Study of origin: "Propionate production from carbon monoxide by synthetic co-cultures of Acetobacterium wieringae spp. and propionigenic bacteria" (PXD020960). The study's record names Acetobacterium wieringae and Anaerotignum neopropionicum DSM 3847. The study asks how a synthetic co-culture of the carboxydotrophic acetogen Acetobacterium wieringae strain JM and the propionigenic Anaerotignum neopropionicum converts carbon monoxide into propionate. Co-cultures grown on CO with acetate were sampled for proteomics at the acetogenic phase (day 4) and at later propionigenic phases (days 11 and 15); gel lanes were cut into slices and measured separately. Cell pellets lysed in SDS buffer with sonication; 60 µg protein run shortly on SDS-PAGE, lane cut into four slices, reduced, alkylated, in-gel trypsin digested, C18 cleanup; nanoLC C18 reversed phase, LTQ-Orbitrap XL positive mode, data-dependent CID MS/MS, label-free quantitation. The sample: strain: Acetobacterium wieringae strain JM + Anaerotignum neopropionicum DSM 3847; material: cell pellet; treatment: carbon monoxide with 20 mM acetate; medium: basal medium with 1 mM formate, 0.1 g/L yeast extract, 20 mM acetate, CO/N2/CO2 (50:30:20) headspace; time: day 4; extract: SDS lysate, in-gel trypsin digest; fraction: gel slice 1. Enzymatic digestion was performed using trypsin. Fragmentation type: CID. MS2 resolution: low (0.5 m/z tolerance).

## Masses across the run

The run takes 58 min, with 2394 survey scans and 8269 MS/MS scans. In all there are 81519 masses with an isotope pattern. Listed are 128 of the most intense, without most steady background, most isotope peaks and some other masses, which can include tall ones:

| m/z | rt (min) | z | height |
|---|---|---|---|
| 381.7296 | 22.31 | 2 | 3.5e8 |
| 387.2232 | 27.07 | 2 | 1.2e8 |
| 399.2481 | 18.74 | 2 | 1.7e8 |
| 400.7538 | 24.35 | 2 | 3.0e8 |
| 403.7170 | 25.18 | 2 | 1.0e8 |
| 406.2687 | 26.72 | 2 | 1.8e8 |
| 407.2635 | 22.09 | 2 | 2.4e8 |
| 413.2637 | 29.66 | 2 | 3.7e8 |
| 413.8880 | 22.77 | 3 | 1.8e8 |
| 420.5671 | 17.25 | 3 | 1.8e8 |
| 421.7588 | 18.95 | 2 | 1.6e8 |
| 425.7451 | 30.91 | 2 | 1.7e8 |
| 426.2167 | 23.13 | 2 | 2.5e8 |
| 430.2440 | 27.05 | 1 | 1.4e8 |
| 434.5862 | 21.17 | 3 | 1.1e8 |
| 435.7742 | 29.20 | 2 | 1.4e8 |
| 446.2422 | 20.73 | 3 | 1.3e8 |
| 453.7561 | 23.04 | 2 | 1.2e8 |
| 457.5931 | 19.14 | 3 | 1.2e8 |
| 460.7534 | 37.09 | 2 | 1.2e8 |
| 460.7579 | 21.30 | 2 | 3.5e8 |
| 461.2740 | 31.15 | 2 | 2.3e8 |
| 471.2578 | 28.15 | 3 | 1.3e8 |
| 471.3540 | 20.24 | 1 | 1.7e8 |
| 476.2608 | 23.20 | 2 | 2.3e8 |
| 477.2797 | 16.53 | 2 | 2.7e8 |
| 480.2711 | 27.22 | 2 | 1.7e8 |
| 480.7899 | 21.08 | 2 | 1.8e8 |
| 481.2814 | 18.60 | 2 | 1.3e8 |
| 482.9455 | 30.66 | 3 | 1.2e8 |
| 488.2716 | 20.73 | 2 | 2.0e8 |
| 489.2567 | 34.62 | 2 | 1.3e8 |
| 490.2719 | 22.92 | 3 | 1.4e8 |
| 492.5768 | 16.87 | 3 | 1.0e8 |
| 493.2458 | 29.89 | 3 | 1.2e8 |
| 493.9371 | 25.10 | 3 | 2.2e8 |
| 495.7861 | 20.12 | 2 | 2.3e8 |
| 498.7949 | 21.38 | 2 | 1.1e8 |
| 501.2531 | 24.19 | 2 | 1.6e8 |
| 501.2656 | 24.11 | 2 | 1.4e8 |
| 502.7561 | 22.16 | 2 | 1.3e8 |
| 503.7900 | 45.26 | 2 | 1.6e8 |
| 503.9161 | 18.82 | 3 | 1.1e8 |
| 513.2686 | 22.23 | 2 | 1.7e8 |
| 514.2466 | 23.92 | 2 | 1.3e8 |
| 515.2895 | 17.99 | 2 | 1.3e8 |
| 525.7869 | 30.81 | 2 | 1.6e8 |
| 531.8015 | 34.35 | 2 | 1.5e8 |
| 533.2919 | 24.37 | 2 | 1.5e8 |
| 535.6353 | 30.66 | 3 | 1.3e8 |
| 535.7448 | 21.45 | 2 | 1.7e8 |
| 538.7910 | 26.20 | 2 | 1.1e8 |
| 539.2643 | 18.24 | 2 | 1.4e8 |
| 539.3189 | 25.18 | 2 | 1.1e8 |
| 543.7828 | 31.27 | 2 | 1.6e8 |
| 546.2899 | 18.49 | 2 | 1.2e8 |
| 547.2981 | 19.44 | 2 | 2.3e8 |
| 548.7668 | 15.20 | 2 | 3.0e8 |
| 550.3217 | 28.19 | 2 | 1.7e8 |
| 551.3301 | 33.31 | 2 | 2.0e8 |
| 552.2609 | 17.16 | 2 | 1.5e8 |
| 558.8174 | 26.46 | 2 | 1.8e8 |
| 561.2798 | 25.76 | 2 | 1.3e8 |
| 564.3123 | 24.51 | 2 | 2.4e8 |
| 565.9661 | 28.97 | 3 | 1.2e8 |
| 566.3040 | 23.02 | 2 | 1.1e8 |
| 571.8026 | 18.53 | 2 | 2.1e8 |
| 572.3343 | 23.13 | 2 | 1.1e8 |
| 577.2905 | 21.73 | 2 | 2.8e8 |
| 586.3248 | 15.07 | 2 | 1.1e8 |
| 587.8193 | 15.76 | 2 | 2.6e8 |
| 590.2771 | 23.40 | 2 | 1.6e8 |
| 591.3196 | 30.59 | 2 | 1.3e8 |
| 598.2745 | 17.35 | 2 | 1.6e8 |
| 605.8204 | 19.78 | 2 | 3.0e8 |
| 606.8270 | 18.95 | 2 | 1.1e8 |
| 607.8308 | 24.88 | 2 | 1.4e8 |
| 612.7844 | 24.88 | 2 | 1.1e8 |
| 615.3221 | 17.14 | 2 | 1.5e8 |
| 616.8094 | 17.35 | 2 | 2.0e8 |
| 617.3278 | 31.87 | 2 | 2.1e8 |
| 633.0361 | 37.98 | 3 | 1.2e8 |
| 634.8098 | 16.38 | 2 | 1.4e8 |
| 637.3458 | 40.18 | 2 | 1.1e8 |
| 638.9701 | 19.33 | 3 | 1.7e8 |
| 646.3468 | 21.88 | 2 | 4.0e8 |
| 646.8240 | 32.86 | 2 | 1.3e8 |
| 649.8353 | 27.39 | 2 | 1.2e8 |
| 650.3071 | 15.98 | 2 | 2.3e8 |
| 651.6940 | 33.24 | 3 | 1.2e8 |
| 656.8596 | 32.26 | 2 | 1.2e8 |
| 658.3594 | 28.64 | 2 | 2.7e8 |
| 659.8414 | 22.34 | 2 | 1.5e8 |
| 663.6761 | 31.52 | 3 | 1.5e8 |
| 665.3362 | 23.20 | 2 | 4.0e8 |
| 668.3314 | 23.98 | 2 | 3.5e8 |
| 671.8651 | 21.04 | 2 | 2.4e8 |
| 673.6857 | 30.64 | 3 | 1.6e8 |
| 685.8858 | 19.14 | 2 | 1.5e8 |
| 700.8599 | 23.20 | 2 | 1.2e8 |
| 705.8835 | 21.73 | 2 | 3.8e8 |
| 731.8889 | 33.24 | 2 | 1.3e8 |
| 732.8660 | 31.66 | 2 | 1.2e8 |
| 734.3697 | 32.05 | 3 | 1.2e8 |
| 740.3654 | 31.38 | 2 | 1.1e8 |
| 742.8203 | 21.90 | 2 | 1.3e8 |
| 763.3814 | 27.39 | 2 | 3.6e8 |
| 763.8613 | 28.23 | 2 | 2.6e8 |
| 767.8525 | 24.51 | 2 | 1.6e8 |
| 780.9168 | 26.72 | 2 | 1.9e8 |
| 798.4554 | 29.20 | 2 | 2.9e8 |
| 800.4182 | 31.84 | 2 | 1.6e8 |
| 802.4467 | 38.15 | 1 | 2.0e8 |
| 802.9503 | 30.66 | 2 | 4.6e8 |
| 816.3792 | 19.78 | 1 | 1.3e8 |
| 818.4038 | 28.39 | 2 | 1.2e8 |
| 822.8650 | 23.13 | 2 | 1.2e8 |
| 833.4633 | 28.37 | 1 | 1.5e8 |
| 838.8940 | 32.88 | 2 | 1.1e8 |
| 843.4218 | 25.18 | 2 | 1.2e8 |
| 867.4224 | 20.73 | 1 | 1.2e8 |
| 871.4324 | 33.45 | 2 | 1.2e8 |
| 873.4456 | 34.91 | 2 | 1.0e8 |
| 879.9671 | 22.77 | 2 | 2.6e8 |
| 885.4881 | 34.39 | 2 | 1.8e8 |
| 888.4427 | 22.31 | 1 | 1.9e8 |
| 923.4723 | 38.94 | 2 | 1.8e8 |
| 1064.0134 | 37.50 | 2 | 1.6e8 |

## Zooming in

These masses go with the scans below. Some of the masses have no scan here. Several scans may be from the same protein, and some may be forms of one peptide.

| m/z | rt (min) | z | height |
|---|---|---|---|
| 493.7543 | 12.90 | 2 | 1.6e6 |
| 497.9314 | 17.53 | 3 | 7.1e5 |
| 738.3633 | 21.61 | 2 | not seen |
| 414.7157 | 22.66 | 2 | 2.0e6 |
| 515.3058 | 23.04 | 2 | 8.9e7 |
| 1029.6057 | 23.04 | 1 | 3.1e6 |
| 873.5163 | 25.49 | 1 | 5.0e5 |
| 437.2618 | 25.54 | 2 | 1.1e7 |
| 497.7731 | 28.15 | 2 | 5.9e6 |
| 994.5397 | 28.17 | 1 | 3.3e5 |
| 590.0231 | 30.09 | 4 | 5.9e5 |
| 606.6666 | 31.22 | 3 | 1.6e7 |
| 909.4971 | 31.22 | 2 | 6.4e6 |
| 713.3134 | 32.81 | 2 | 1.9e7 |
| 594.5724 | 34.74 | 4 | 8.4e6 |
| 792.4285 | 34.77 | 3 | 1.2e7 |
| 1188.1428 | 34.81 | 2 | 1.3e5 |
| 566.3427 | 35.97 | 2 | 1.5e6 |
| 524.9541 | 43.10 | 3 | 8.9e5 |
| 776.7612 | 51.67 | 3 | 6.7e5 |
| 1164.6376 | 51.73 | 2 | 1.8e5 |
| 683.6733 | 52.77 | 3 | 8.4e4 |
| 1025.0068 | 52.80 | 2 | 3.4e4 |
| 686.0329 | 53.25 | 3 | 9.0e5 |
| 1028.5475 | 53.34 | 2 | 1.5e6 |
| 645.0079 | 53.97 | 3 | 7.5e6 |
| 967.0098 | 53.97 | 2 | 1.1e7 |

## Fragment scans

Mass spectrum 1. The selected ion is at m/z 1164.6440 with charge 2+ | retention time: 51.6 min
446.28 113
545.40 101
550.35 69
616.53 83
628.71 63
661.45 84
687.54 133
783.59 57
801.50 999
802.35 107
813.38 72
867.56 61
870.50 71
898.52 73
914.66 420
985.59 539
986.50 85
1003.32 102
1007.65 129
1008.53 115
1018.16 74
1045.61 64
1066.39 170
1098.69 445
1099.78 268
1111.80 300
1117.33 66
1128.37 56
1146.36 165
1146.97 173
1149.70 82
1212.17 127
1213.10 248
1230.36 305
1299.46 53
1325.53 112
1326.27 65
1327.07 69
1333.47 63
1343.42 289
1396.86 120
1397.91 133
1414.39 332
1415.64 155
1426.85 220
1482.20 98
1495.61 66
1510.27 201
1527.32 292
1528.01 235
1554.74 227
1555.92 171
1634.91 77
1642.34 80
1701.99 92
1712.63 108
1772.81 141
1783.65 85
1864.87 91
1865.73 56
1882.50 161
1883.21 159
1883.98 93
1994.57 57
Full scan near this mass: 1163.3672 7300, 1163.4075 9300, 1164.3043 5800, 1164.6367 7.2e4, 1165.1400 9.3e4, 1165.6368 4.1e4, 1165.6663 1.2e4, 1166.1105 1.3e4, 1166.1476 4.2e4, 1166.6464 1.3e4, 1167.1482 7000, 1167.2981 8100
Peak labels: 446.28 -> y4; 545.40 -> y5; 616.53 -> y6; 687.54 -> y7; 783.59 -> y8-H2O; 801.50 -> y8; 802.35 -> y8 isotope; 914.66 -> y9; 985.59 -> y10; 1003.32 -> b9; 1098.69 -> y11; 1099.78 -> y11 isotope; 1230.36 -> b11; 1396.86 -> b13-H2O; 1397.91 -> b13-NH3; 1426.85 -> y14; 1528.01 -> b14; 1554.74 -> y15; 1555.92 -> y15 isotope; 1701.99 -> y16; 1772.81 -> y17; 1883.21 -> b18
Leading candidate: VIDDIAFQTNILALNAAVEAAR [0.90]
From: HAMP domain-containing protein (FXB42_13780, A0A5D0WIE9)

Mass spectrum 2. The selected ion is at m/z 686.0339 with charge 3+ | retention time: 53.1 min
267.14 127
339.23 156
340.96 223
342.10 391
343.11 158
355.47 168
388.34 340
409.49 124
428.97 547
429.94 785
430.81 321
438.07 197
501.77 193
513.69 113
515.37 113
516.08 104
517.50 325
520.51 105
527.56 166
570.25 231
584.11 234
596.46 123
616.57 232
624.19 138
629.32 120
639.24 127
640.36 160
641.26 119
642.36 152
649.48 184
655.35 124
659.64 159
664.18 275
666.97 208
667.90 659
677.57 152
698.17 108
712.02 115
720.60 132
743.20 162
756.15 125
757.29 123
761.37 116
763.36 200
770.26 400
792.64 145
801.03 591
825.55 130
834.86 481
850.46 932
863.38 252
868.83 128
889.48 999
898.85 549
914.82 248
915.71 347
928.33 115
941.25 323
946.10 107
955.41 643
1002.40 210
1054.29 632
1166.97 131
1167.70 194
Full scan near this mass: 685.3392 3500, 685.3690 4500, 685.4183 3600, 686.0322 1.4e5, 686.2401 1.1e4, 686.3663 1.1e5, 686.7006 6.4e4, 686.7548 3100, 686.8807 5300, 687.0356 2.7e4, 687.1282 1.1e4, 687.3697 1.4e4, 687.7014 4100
Peak labels: 339.23 -> b4-H2O; 388.34 -> y4; 501.77 -> y9 2+; 517.50 -> y5; 642.36 -> b7; 655.35 -> b14-H2O 2+; 664.18 -> b14 2+; 712.02 -> b15-H2O 2+; 756.15 -> b9; 770.26 -> b16 2+; 801.03 -> y16 2+; 834.86 -> b17 2+; 850.46 -> y17 2+; 863.38 -> b18 2+; 889.48 -> y8; 898.85 -> b19 2+; 941.25 -> b11; 955.41 -> b20 2+; 1002.40 -> y9; 1167.70 -> b13
Leading candidate: EAGVVDAGGQGLIC[+57.0215]IVEGALK [0.99]
From: DAK2 domain-containing protein (LNN31_11380, A0ABY6HD25)

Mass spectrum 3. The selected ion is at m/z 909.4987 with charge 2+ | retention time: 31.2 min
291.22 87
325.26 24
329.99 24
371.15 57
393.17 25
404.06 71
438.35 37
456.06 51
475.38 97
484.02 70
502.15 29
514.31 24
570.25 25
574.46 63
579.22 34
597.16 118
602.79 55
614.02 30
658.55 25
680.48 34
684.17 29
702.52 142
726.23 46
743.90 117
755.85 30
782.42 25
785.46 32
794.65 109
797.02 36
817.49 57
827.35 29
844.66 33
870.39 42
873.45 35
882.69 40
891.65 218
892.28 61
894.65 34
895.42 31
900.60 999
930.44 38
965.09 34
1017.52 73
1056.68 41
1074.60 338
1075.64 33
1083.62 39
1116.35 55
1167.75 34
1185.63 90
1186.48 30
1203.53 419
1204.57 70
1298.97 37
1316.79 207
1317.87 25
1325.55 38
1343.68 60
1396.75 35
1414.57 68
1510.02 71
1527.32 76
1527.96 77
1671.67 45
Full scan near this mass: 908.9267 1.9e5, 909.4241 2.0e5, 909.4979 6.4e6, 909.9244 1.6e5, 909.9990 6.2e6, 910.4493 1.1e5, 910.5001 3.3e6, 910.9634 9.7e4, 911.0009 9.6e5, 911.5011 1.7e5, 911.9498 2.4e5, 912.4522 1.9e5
Peak labels: 291.22 -> y3; 371.15 -> b4-H2O; 404.06 -> y4; 475.38 -> y5; 502.15 -> b5; 574.46 -> y6; 597.16 -> b6-H2O; 702.52 -> y7; 726.23 -> b7-H2O; 743.90 -> y15 2+; 794.65 -> y16 2+; 817.49 -> y8; 870.39 -> b9-H2O; 900.60 -> parent-H2O 2+; 930.44 -> y9; 1017.52 -> y10; 1056.68 -> y11-H2O; 1074.60 -> y11; 1075.64 -> y11 isotope; 1116.35 -> b11; 1185.63 -> y12-H2O; 1186.48 -> y12-H2O isotope; 1203.53 -> y12; 1204.57 -> y12 isotope; 1316.79 -> y13; 1317.87 -> y13 isotope; 1325.55 -> b13-H2O; 1343.68 -> b13; 1396.75 -> b14-H2O; 1414.57 -> b14; 1527.96 -> b15
Leading candidate: ETTGLIEGSIDKVAIGSK [0.99]
From: HAMP domain-containing protein (FXB42_13780, A0A5D0WIE9)

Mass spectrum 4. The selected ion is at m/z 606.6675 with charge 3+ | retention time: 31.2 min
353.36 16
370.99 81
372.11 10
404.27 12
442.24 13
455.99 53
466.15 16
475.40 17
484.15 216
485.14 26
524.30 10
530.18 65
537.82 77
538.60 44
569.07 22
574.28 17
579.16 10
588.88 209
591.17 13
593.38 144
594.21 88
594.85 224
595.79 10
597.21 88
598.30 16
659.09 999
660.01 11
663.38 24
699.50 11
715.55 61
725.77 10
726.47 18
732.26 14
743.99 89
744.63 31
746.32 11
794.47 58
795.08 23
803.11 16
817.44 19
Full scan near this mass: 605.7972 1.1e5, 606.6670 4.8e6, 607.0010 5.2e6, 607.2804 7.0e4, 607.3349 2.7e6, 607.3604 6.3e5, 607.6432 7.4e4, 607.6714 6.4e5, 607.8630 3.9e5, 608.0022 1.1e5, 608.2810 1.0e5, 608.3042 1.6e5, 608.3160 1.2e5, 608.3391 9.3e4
Peak labels: 370.99 -> b4-H2O; 372.11 -> b4-H2O isotope; 484.15 -> b5-H2O; 485.14 -> b5-H2O isotope; 530.18 -> y16 3+; 537.82 -> y11 2+; 593.38 -> y12-H2O 2+; 597.21 -> b6-H2O; 598.30 -> b6-H2O isotope; 659.09 -> y13 2+; 663.38 -> b13-H2O 2+; 715.55 -> y14 2+; 743.99 -> y15 2+; 794.47 -> y16 2+
Leading candidate: ETTGLIEGSIDKVAIGSK [0.99]
From: HAMP domain-containing protein (FXB42_13780, A0A5D0WIE9)

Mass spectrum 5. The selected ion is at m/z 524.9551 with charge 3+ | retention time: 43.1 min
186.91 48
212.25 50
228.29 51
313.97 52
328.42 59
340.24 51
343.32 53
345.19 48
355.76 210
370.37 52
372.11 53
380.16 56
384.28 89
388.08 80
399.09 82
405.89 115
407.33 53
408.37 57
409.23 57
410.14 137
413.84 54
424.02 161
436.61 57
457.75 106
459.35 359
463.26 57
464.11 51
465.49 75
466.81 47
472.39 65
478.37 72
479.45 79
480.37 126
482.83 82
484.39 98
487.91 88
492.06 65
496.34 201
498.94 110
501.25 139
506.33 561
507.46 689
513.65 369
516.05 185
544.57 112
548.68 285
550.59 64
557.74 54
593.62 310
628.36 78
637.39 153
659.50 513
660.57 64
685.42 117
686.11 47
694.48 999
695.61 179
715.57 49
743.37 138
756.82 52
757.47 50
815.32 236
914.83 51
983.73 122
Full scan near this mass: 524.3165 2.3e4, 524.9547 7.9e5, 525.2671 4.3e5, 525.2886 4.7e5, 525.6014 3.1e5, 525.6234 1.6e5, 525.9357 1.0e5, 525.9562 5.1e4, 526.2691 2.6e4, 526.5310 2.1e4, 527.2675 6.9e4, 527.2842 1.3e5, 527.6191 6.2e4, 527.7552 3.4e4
Peak labels: 370.37 -> y4-H2O; 388.08 -> y4; 408.37 -> b7 2+; 436.61 -> y9 2+; 457.75 -> b8 2+; 459.35 -> y5; 501.25 -> b9 2+; 550.59 -> y11 2+; 593.62 -> b11 2+; 659.50 -> y7; 660.57 -> y7 isotope; 685.42 -> b6-NH3; 815.32 -> b7
Leading candidate: TQEDLDIVSLAGALK [0.90]
From: DAK2 domain-containing protein (LNN31_11380, A0ABY6HD25)

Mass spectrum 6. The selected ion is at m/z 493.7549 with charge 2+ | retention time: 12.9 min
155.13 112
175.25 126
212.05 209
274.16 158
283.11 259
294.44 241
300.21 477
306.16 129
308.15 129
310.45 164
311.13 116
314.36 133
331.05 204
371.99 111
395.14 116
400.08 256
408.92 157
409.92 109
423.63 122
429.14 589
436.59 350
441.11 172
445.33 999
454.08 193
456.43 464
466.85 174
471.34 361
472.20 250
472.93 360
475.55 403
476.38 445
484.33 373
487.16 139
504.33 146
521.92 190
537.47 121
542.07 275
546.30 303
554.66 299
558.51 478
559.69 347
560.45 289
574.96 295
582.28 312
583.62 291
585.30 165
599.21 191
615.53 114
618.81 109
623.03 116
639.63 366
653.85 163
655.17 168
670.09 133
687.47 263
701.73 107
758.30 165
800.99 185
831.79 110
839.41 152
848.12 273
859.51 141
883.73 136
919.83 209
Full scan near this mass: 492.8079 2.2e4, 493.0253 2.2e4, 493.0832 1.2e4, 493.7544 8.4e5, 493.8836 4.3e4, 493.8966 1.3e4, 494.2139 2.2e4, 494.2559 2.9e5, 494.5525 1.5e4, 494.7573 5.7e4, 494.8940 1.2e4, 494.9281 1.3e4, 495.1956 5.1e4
Peak labels: 175.25 -> y1; 212.05 -> b2-NH3; 274.16 -> y2; 283.11 -> b3-NH3; 300.21 -> b3; 429.14 -> b4; 445.33 -> y4; 484.33 -> parent-H2O 2+; 558.51 -> y5; 599.21 -> b6; 687.47 -> y6; 758.30 -> y7
Leading candidate: NNAEIGNVR [0.99]
From: HAMP domain-containing protein (FXB42_13780, A0A5D0WIE9)

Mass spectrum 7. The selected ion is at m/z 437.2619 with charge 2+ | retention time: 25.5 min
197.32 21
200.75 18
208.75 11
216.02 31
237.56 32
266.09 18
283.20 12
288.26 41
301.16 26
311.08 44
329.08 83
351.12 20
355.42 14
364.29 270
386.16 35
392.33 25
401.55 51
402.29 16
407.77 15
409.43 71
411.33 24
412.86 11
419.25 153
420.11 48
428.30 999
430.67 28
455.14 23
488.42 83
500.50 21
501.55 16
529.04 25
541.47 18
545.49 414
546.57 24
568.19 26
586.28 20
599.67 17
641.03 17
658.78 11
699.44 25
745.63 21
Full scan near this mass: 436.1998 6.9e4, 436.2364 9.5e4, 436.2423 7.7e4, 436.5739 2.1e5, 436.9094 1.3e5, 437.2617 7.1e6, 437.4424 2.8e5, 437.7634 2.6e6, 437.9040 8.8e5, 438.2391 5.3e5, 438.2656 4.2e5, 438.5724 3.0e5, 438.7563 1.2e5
Peak labels: 216.02 -> b3; 288.26 -> y2; 311.08 -> b4-H2O; 329.08 -> b4; 364.29 -> y7-H2O 2+; 386.16 -> b5; 428.30 -> parent-H2O 2+; 455.14 -> b6-H2O; 488.42 -> y4; 545.49 -> y5; 546.57 -> y5 isotope; 586.28 -> b7; 699.44 -> b8; 745.63 -> y7
Leading candidate: AGSLGSLIR [0.99]
From: DAK2 domain-containing protein (LNN31_11380, A0ABY6HD25)

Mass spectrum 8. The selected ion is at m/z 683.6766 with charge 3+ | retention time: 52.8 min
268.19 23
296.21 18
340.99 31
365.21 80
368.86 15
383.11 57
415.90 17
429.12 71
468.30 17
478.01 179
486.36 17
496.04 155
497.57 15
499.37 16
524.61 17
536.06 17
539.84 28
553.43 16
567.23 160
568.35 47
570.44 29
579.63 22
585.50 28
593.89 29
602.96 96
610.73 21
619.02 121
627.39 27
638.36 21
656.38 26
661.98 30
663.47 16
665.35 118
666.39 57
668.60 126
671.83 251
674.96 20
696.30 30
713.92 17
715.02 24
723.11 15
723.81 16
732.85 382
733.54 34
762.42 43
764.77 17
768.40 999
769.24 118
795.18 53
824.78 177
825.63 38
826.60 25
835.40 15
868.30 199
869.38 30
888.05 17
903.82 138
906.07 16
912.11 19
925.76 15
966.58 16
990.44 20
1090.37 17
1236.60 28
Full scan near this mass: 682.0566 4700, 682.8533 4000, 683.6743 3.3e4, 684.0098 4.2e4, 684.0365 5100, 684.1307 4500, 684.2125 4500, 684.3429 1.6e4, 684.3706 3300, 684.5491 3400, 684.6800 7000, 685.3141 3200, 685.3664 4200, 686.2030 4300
Peak labels: 383.11 -> b4-H2O; 496.04 -> y9 2+; 567.23 -> b6-H2O; 568.35 -> b6-H2O isotope; 585.50 -> b6; 602.96 -> y17 3+; 619.02 -> y11 2+; 668.60 -> y12 2+; 671.83 -> b13-H2O 2+ or b13-NH3 2+; 696.30 -> b7-H2O; 732.85 -> y13 2+; 768.40 -> y14 2+; 824.78 -> y15 2+; 868.30 -> y16 2+; 903.82 -> y17 2+; 990.44 -> y9; 1236.60 -> y11
Leading candidate: ELASLAEVFVNDAFGSSHR [0.99]
From: Phosphoglycerate kinase (pgk, A0A136WDD3, Anaerotignum neopropionicum)

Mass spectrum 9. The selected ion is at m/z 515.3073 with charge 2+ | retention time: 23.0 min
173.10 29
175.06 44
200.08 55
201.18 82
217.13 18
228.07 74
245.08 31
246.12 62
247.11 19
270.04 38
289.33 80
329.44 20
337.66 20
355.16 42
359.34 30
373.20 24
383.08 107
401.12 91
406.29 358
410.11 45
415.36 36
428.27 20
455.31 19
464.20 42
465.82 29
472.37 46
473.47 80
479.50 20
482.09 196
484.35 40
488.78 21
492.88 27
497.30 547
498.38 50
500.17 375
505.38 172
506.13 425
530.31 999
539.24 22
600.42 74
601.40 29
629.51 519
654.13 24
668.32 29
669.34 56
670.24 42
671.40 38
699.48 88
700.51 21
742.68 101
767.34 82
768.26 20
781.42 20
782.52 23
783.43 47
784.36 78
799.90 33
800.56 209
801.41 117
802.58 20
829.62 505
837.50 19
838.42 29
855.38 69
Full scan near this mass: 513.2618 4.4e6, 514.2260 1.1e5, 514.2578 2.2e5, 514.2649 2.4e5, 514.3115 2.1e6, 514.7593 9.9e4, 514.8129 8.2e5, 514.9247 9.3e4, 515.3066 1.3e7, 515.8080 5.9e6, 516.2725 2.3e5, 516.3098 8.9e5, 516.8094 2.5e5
Peak labels: 173.10 -> a2; 175.06 -> y1; 201.18 -> b2; 246.12 -> y2; 270.04 -> b3-H2O; 359.34 -> y3; 373.20 -> a4; 383.08 -> b4-H2O; 401.12 -> b4; 455.31 -> y4-H2O; 473.47 -> y4; 500.17 -> b5; 506.13 -> parent-H2O 2+; 530.31 -> y5; 539.24 -> b6-H2O; 629.51 -> y6; 742.68 -> y7; 767.34 -> b8-NH3; 768.26 -> b8-NH3 isotope; 784.36 -> b8; 829.62 -> y8; 837.50 -> b9-H2O; 838.42 -> b9-NH3; 855.38 -> b9
Leading candidate: VTSLVGNIAR [0.99]
From: HAMP domain-containing protein (FXB42_13780, A0A5D0WIE9)

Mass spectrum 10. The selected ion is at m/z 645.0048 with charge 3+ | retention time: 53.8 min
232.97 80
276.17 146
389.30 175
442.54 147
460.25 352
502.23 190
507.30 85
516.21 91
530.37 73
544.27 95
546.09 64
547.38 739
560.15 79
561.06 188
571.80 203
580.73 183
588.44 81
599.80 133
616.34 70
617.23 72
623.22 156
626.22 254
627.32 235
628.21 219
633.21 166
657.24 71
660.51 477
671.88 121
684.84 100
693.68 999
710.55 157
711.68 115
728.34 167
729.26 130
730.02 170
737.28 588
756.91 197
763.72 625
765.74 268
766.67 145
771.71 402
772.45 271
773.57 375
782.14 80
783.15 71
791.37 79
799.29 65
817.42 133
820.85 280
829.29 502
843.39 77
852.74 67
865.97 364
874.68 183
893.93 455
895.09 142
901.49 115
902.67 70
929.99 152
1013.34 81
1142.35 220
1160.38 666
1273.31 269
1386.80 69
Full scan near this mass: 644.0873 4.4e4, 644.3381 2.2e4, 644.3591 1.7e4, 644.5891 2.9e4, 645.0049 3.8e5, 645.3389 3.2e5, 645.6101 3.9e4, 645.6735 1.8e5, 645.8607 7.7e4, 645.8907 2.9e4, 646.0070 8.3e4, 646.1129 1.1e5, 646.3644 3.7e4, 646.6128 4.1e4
Peak labels: 276.17 -> y2; 389.30 -> y3; 460.25 -> y4; 502.23 -> y9 2+ or a5; 507.30 -> b10-H2O 2+; 516.21 -> b10 2+; 547.38 -> y5; 571.80 -> b11-H2O 2+; 580.73 -> b11 2+; 660.51 -> y6; 684.84 -> b13-H2O 2+; 693.68 -> b13 2+ or y13-H2O 2+; 728.34 -> b14-H2O 2+; 737.28 -> b14 2+; 773.57 -> y7; 799.29 -> b8-H2O; 817.42 -> b8 or y15 2+; 829.29 -> b16 2+; 865.97 -> y16-H2O 2+; 893.93 -> b17 2+; 901.49 -> y17-H2O 2+; 1160.38 -> b11; 1386.80 -> b13
Leading candidate: IADETAESLTEILSAIEK [0.99]
From: HAMP domain-containing protein (FXB42_13780, A0A5D0WIE9)

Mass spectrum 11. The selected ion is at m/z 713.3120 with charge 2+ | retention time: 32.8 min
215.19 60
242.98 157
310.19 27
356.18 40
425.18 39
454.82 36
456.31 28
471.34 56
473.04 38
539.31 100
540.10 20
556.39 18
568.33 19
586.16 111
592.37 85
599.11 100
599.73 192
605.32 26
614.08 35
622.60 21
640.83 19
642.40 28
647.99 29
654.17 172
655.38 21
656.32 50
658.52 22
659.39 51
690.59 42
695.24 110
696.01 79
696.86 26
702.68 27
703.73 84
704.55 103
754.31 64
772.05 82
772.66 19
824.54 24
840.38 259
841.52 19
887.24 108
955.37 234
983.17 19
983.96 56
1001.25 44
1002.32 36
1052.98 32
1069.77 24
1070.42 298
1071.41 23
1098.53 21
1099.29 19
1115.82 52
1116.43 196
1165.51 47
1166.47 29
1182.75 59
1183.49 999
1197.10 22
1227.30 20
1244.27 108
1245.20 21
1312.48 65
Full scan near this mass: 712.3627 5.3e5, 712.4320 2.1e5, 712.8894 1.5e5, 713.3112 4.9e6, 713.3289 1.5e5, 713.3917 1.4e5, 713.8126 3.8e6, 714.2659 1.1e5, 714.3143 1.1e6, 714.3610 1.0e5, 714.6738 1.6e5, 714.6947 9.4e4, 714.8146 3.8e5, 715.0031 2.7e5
Peak labels: 215.19 -> a2; 242.98 -> b2; 310.19 -> y2; 356.18 -> b3; 425.18 -> y3; 471.34 -> b4; 539.31 -> y4; 568.33 -> b5-H2O; 586.16 -> b5; 592.37 -> y9 2+; 654.17 -> y5; 704.55 -> parent-H2O 2+; 754.31 -> b6-H2O; 840.38 -> y6; 841.52 -> y6 isotope; 887.24 -> b7; 955.37 -> y7; 1001.25 -> b8; 1002.32 -> b8 isotope; 1070.42 -> y8; 1071.41 -> y8 isotope; 1098.53 -> b9-H2O; 1116.43 -> b9; 1165.51 -> y9-H2O; 1183.49 -> y9; 1244.27 -> b10; 1245.20 -> b10 isotope; 1312.48 -> y10
Leading candidate: IELDDWDNDKY [0.99]
From: HAMP domain-containing protein (FXB42_13780, A0A5D0WIE9)

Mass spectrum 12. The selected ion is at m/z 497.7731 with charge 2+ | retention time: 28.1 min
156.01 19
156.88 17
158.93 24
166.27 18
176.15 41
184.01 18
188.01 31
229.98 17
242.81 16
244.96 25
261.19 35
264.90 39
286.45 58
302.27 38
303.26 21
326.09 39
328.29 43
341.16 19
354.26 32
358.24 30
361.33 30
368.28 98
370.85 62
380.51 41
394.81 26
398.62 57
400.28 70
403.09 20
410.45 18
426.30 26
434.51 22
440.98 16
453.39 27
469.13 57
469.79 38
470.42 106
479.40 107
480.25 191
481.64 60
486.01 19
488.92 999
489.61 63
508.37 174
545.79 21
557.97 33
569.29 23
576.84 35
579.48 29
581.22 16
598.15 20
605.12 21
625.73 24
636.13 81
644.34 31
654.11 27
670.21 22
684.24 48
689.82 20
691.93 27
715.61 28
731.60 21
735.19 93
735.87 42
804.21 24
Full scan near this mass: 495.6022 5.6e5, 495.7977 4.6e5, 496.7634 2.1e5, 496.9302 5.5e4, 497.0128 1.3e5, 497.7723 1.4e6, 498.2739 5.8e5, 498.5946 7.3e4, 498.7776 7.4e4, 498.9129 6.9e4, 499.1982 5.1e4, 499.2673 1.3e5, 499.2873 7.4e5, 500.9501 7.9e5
Peak labels: 368.28 -> y7 2+; 469.13 -> b5-H2O; 488.92 -> parent-H2O 2+; 508.37 -> y4; 636.13 -> y6; 735.19 -> b7 or y7
Leading candidate: QMVGAFTIK [0.98]
From: HAMP domain-containing protein (FXB42_13780, A0A5D0WIE9)

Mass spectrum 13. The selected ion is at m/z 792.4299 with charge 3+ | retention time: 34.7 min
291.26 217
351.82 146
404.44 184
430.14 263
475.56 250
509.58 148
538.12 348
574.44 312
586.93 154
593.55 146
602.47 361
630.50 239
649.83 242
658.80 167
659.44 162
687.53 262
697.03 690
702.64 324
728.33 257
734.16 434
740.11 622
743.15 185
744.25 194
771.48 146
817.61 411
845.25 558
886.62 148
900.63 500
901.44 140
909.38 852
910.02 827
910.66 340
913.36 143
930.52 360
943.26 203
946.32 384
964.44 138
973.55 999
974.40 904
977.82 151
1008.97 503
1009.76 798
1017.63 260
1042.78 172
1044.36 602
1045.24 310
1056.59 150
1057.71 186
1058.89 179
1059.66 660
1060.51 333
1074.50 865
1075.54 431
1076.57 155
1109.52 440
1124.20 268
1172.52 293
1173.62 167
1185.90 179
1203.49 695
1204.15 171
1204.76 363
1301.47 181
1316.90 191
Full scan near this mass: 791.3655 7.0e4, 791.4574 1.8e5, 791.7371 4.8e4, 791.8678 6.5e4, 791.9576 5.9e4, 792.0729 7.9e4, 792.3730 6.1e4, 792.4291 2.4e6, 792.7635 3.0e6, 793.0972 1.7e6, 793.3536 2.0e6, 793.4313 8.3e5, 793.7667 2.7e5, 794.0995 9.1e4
Relative to scan 3, the neutral mass is about 557.29 Da heavier. The peaks in common include scan 3's y6, y7, y8, y9, y10, y11, y12 and y15 2+. Shifted by that mass: scan 3's b5 to 1059.66 (b11 here).
Peak labels: 291.26 -> y3; 351.82 -> y7 2+; 430.14 -> b5; 574.44 -> y6; 586.93 -> b12 2+; 602.47 -> y12 2+; 658.80 -> y13 2+; 697.03 -> y21 3+; 702.64 -> y7; 744.25 -> y15 2+; 817.61 -> y8; 845.25 -> y17 2+; 909.38 -> y18 2+; 930.52 -> y9; 946.32 -> b10; 973.55 -> y19 2+; 1008.97 -> y20 2+; 1017.63 -> y10; 1044.36 -> y21 2+; 1056.59 -> y11-H2O; 1059.66 -> b11; 1060.51 -> b11 isotope; 1074.50 -> y11; 1075.54 -> y11 isotope; 1109.52 -> y22 2+; 1172.52 -> b12; 1173.62 -> b12 isotope; 1203.49 -> y12; 1301.47 -> b13
Leading candidate: SAEAAKETTGLIEGSIDKVAIGSK [0.99]
From: HAMP domain-containing protein (FXB42_13780, A0A5D0WIE9)

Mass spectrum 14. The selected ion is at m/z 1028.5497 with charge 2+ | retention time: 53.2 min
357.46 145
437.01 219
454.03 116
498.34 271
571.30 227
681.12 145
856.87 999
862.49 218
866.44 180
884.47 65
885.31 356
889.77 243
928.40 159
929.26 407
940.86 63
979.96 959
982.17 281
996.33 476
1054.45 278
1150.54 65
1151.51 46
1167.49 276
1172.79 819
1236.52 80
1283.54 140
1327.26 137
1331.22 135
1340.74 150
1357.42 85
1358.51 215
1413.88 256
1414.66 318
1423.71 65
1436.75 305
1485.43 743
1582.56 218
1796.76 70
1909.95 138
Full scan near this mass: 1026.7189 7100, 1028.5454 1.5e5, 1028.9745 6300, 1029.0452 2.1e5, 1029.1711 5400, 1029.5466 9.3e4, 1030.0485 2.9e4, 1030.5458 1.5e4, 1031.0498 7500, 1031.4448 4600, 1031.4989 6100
Peak labels: 357.46 -> b4; 571.30 -> b6; 681.12 -> b8-H2O; 866.44 -> b10-H2O; 884.47 -> b10; 928.40 -> y19 2+; 1054.45 -> b12; 1150.54 -> b13-NH3; 1151.51 -> b13-NH3 isotope; 1167.49 -> b13; 1172.79 -> y11; 1283.54 -> y12-NH3; 1340.74 -> y13-NH3; 1414.66 -> y14; 1423.71 -> b15-NH3; 1485.43 -> y15; 1796.76 -> b19; 1909.95 -> b20
Leading candidate: EAGVVDAGGQGLIC[+57.0215]IVEGALK [0.90]
From: DAK2 domain-containing protein (LNN31_11380, A0ABY6HD25)

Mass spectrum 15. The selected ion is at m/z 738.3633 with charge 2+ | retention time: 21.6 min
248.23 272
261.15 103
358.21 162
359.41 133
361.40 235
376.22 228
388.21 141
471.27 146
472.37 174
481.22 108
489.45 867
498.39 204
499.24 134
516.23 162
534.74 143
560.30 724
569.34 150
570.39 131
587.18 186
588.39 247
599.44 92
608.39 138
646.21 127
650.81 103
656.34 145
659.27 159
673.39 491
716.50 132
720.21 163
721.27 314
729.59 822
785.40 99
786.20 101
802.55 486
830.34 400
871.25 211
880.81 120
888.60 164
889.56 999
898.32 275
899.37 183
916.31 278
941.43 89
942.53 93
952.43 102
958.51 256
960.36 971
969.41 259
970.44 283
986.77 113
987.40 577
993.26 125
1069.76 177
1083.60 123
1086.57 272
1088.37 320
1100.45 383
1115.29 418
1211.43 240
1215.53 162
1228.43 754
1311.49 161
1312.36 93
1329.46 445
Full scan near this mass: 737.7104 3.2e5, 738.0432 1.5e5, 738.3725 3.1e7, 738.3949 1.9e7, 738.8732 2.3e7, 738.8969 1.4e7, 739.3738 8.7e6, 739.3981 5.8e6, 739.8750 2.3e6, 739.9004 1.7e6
Peak labels: 248.23 -> y2; 361.40 -> y3; 388.21 -> b4; 471.27 -> y4-H2O; 489.45 -> y4; 516.23 -> b5; 560.30 -> y5; 587.18 -> b6; 656.34 -> y6-NH3 or b7-H2O; 659.27 -> y12 2+; 673.39 -> y6; 729.59 -> parent-H2O 2+; 785.40 -> y7-NH3 or b8-H2O; 786.20 -> b8-NH3; 802.55 -> y7; 889.56 -> y8; 898.32 -> b9-H2O; 916.31 -> b9; 942.53 -> y9-H2O; 960.36 -> y9; 969.41 -> b10-H2O; 970.44 -> b10-NH3; 987.40 -> b10; 1088.37 -> y10; 1115.29 -> b11; 1211.43 -> b12-NH3; 1228.43 -> b12; 1311.49 -> b13-H2O; 1312.36 -> b13-H2O isotope; 1329.46 -> b13
Leading candidate: ASNDQASEIAQITK [0.90]
From: HAMP domain-containing protein (FXB42_13780, A0A5D0WIE9)

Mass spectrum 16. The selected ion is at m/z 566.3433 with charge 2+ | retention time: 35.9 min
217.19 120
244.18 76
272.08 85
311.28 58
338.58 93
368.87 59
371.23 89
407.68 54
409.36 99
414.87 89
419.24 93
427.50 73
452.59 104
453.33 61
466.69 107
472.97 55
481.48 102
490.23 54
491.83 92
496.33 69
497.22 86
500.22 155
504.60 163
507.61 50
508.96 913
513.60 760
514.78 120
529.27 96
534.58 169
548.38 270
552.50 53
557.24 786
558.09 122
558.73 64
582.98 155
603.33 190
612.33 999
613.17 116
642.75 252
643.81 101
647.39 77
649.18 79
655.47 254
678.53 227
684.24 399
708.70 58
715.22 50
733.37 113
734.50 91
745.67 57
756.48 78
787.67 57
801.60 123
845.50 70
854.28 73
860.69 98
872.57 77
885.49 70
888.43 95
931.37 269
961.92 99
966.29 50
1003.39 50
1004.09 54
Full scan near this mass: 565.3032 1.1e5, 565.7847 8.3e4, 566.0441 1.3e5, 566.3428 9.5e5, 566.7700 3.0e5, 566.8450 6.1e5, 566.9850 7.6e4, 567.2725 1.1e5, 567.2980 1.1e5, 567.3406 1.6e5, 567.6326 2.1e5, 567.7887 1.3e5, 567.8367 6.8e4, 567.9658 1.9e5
Peak labels: 244.18 -> a3; 272.08 -> b3; 419.24 -> b4; 490.23 -> b5; 529.27 -> y5; 557.24 -> parent-H2O 2+; 603.33 -> b6; 860.69 -> y8; 931.37 -> y9
Leading candidate: TVAFAIPAITK [0.95]
From: RNA helicase (cshA, A0A1F2PNA6)

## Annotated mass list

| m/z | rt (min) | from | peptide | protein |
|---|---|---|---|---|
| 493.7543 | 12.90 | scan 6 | NNAEIGNVR | HAMP domain-containing protein (A0A5D0WIE9) |
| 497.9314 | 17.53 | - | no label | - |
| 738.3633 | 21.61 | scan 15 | ASNDQASEIAQITK | HAMP domain-containing protein (A0A5D0WIE9) |
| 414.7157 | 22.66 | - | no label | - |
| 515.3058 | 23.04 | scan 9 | VTSLVGNIAR | HAMP domain-containing protein (A0A5D0WIE9) |
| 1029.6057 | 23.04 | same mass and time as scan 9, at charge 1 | VTSLVGNIAR | HAMP domain-containing protein (A0A5D0WIE9) |
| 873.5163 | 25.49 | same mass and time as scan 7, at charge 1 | AGSLGSLIR | DAK2 domain-containing protein (A0ABY6HD25) |
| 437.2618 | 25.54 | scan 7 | AGSLGSLIR | DAK2 domain-containing protein (A0ABY6HD25) |
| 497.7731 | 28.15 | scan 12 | QMVGAFTIK | HAMP domain-containing protein (A0A5D0WIE9) |
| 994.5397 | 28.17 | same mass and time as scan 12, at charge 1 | QMVGAFTIK | HAMP domain-containing protein (A0A5D0WIE9) |
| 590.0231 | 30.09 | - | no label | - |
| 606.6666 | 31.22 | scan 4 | ETTGLIEGSIDKVAIGSK | HAMP domain-containing protein (A0A5D0WIE9) |
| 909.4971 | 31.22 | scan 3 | ETTGLIEGSIDKVAIGSK | HAMP domain-containing protein (A0A5D0WIE9) |
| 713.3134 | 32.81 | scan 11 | IELDDWDNDKY | HAMP domain-containing protein (A0A5D0WIE9) |
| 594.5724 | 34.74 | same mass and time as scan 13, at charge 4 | SAEAAKETTGLIEGSIDKVAIGSK | HAMP domain-containing protein (A0A5D0WIE9) |
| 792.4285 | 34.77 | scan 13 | SAEAAKETTGLIEGSIDKVAIGSK | HAMP domain-containing protein (A0A5D0WIE9) |
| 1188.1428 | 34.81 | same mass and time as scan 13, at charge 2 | SAEAAKETTGLIEGSIDKVAIGSK | HAMP domain-containing protein (A0A5D0WIE9) |
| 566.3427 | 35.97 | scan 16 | TVAFAIPAITK | cshA |
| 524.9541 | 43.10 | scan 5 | TQEDLDIVSLAGALK | DAK2 domain-containing protein (A0ABY6HD25) |
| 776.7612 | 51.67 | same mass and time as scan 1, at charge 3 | VIDDIAFQTNILALNAAVEAAR | HAMP domain-containing protein (A0A5D0WIE9) |
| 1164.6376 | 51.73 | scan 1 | VIDDIAFQTNILALNAAVEAAR | HAMP domain-containing protein (A0A5D0WIE9) |
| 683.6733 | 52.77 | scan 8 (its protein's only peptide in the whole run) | ELASLAEVFVNDAFGSSHR | pgk (rests on one peptide) |
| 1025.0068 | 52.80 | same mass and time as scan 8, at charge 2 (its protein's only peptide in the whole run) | ELASLAEVFVNDAFGSSHR | pgk (rests on one peptide) |
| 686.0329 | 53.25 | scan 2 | EAGVVDAGGQGLIC[+57.0215]IVEGALK | DAK2 domain-containing protein (A0ABY6HD25) |
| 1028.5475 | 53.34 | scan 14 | EAGVVDAGGQGLIC[+57.0215]IVEGALK | DAK2 domain-containing protein (A0ABY6HD25) |
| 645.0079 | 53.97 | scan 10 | IADETAESLTEILSAIEK | HAMP domain-containing protein (A0A5D0WIE9) |
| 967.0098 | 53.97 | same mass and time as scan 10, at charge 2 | IADETAESLTEILSAIEK | HAMP domain-containing protein (A0A5D0WIE9) |

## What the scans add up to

- Scans 1, 3, 4, 6, 9, 10, 11, 12, 13 and 15: 9 peptides of HAMP domain-containing protein (FXB42_13780, A0A5D0WIE9). These scans cover residues 803-811, 835-856, 878-943, 978-986 and 1011-1021 of its 1021 residues.
- Scans 2, 5, 7 and 14: 3 peptides of DAK2 domain-containing protein (LNN31_11380, A0ABY6HD25). These scans cover residues 101-115, 181-201 and 290-298 of its 537 residues.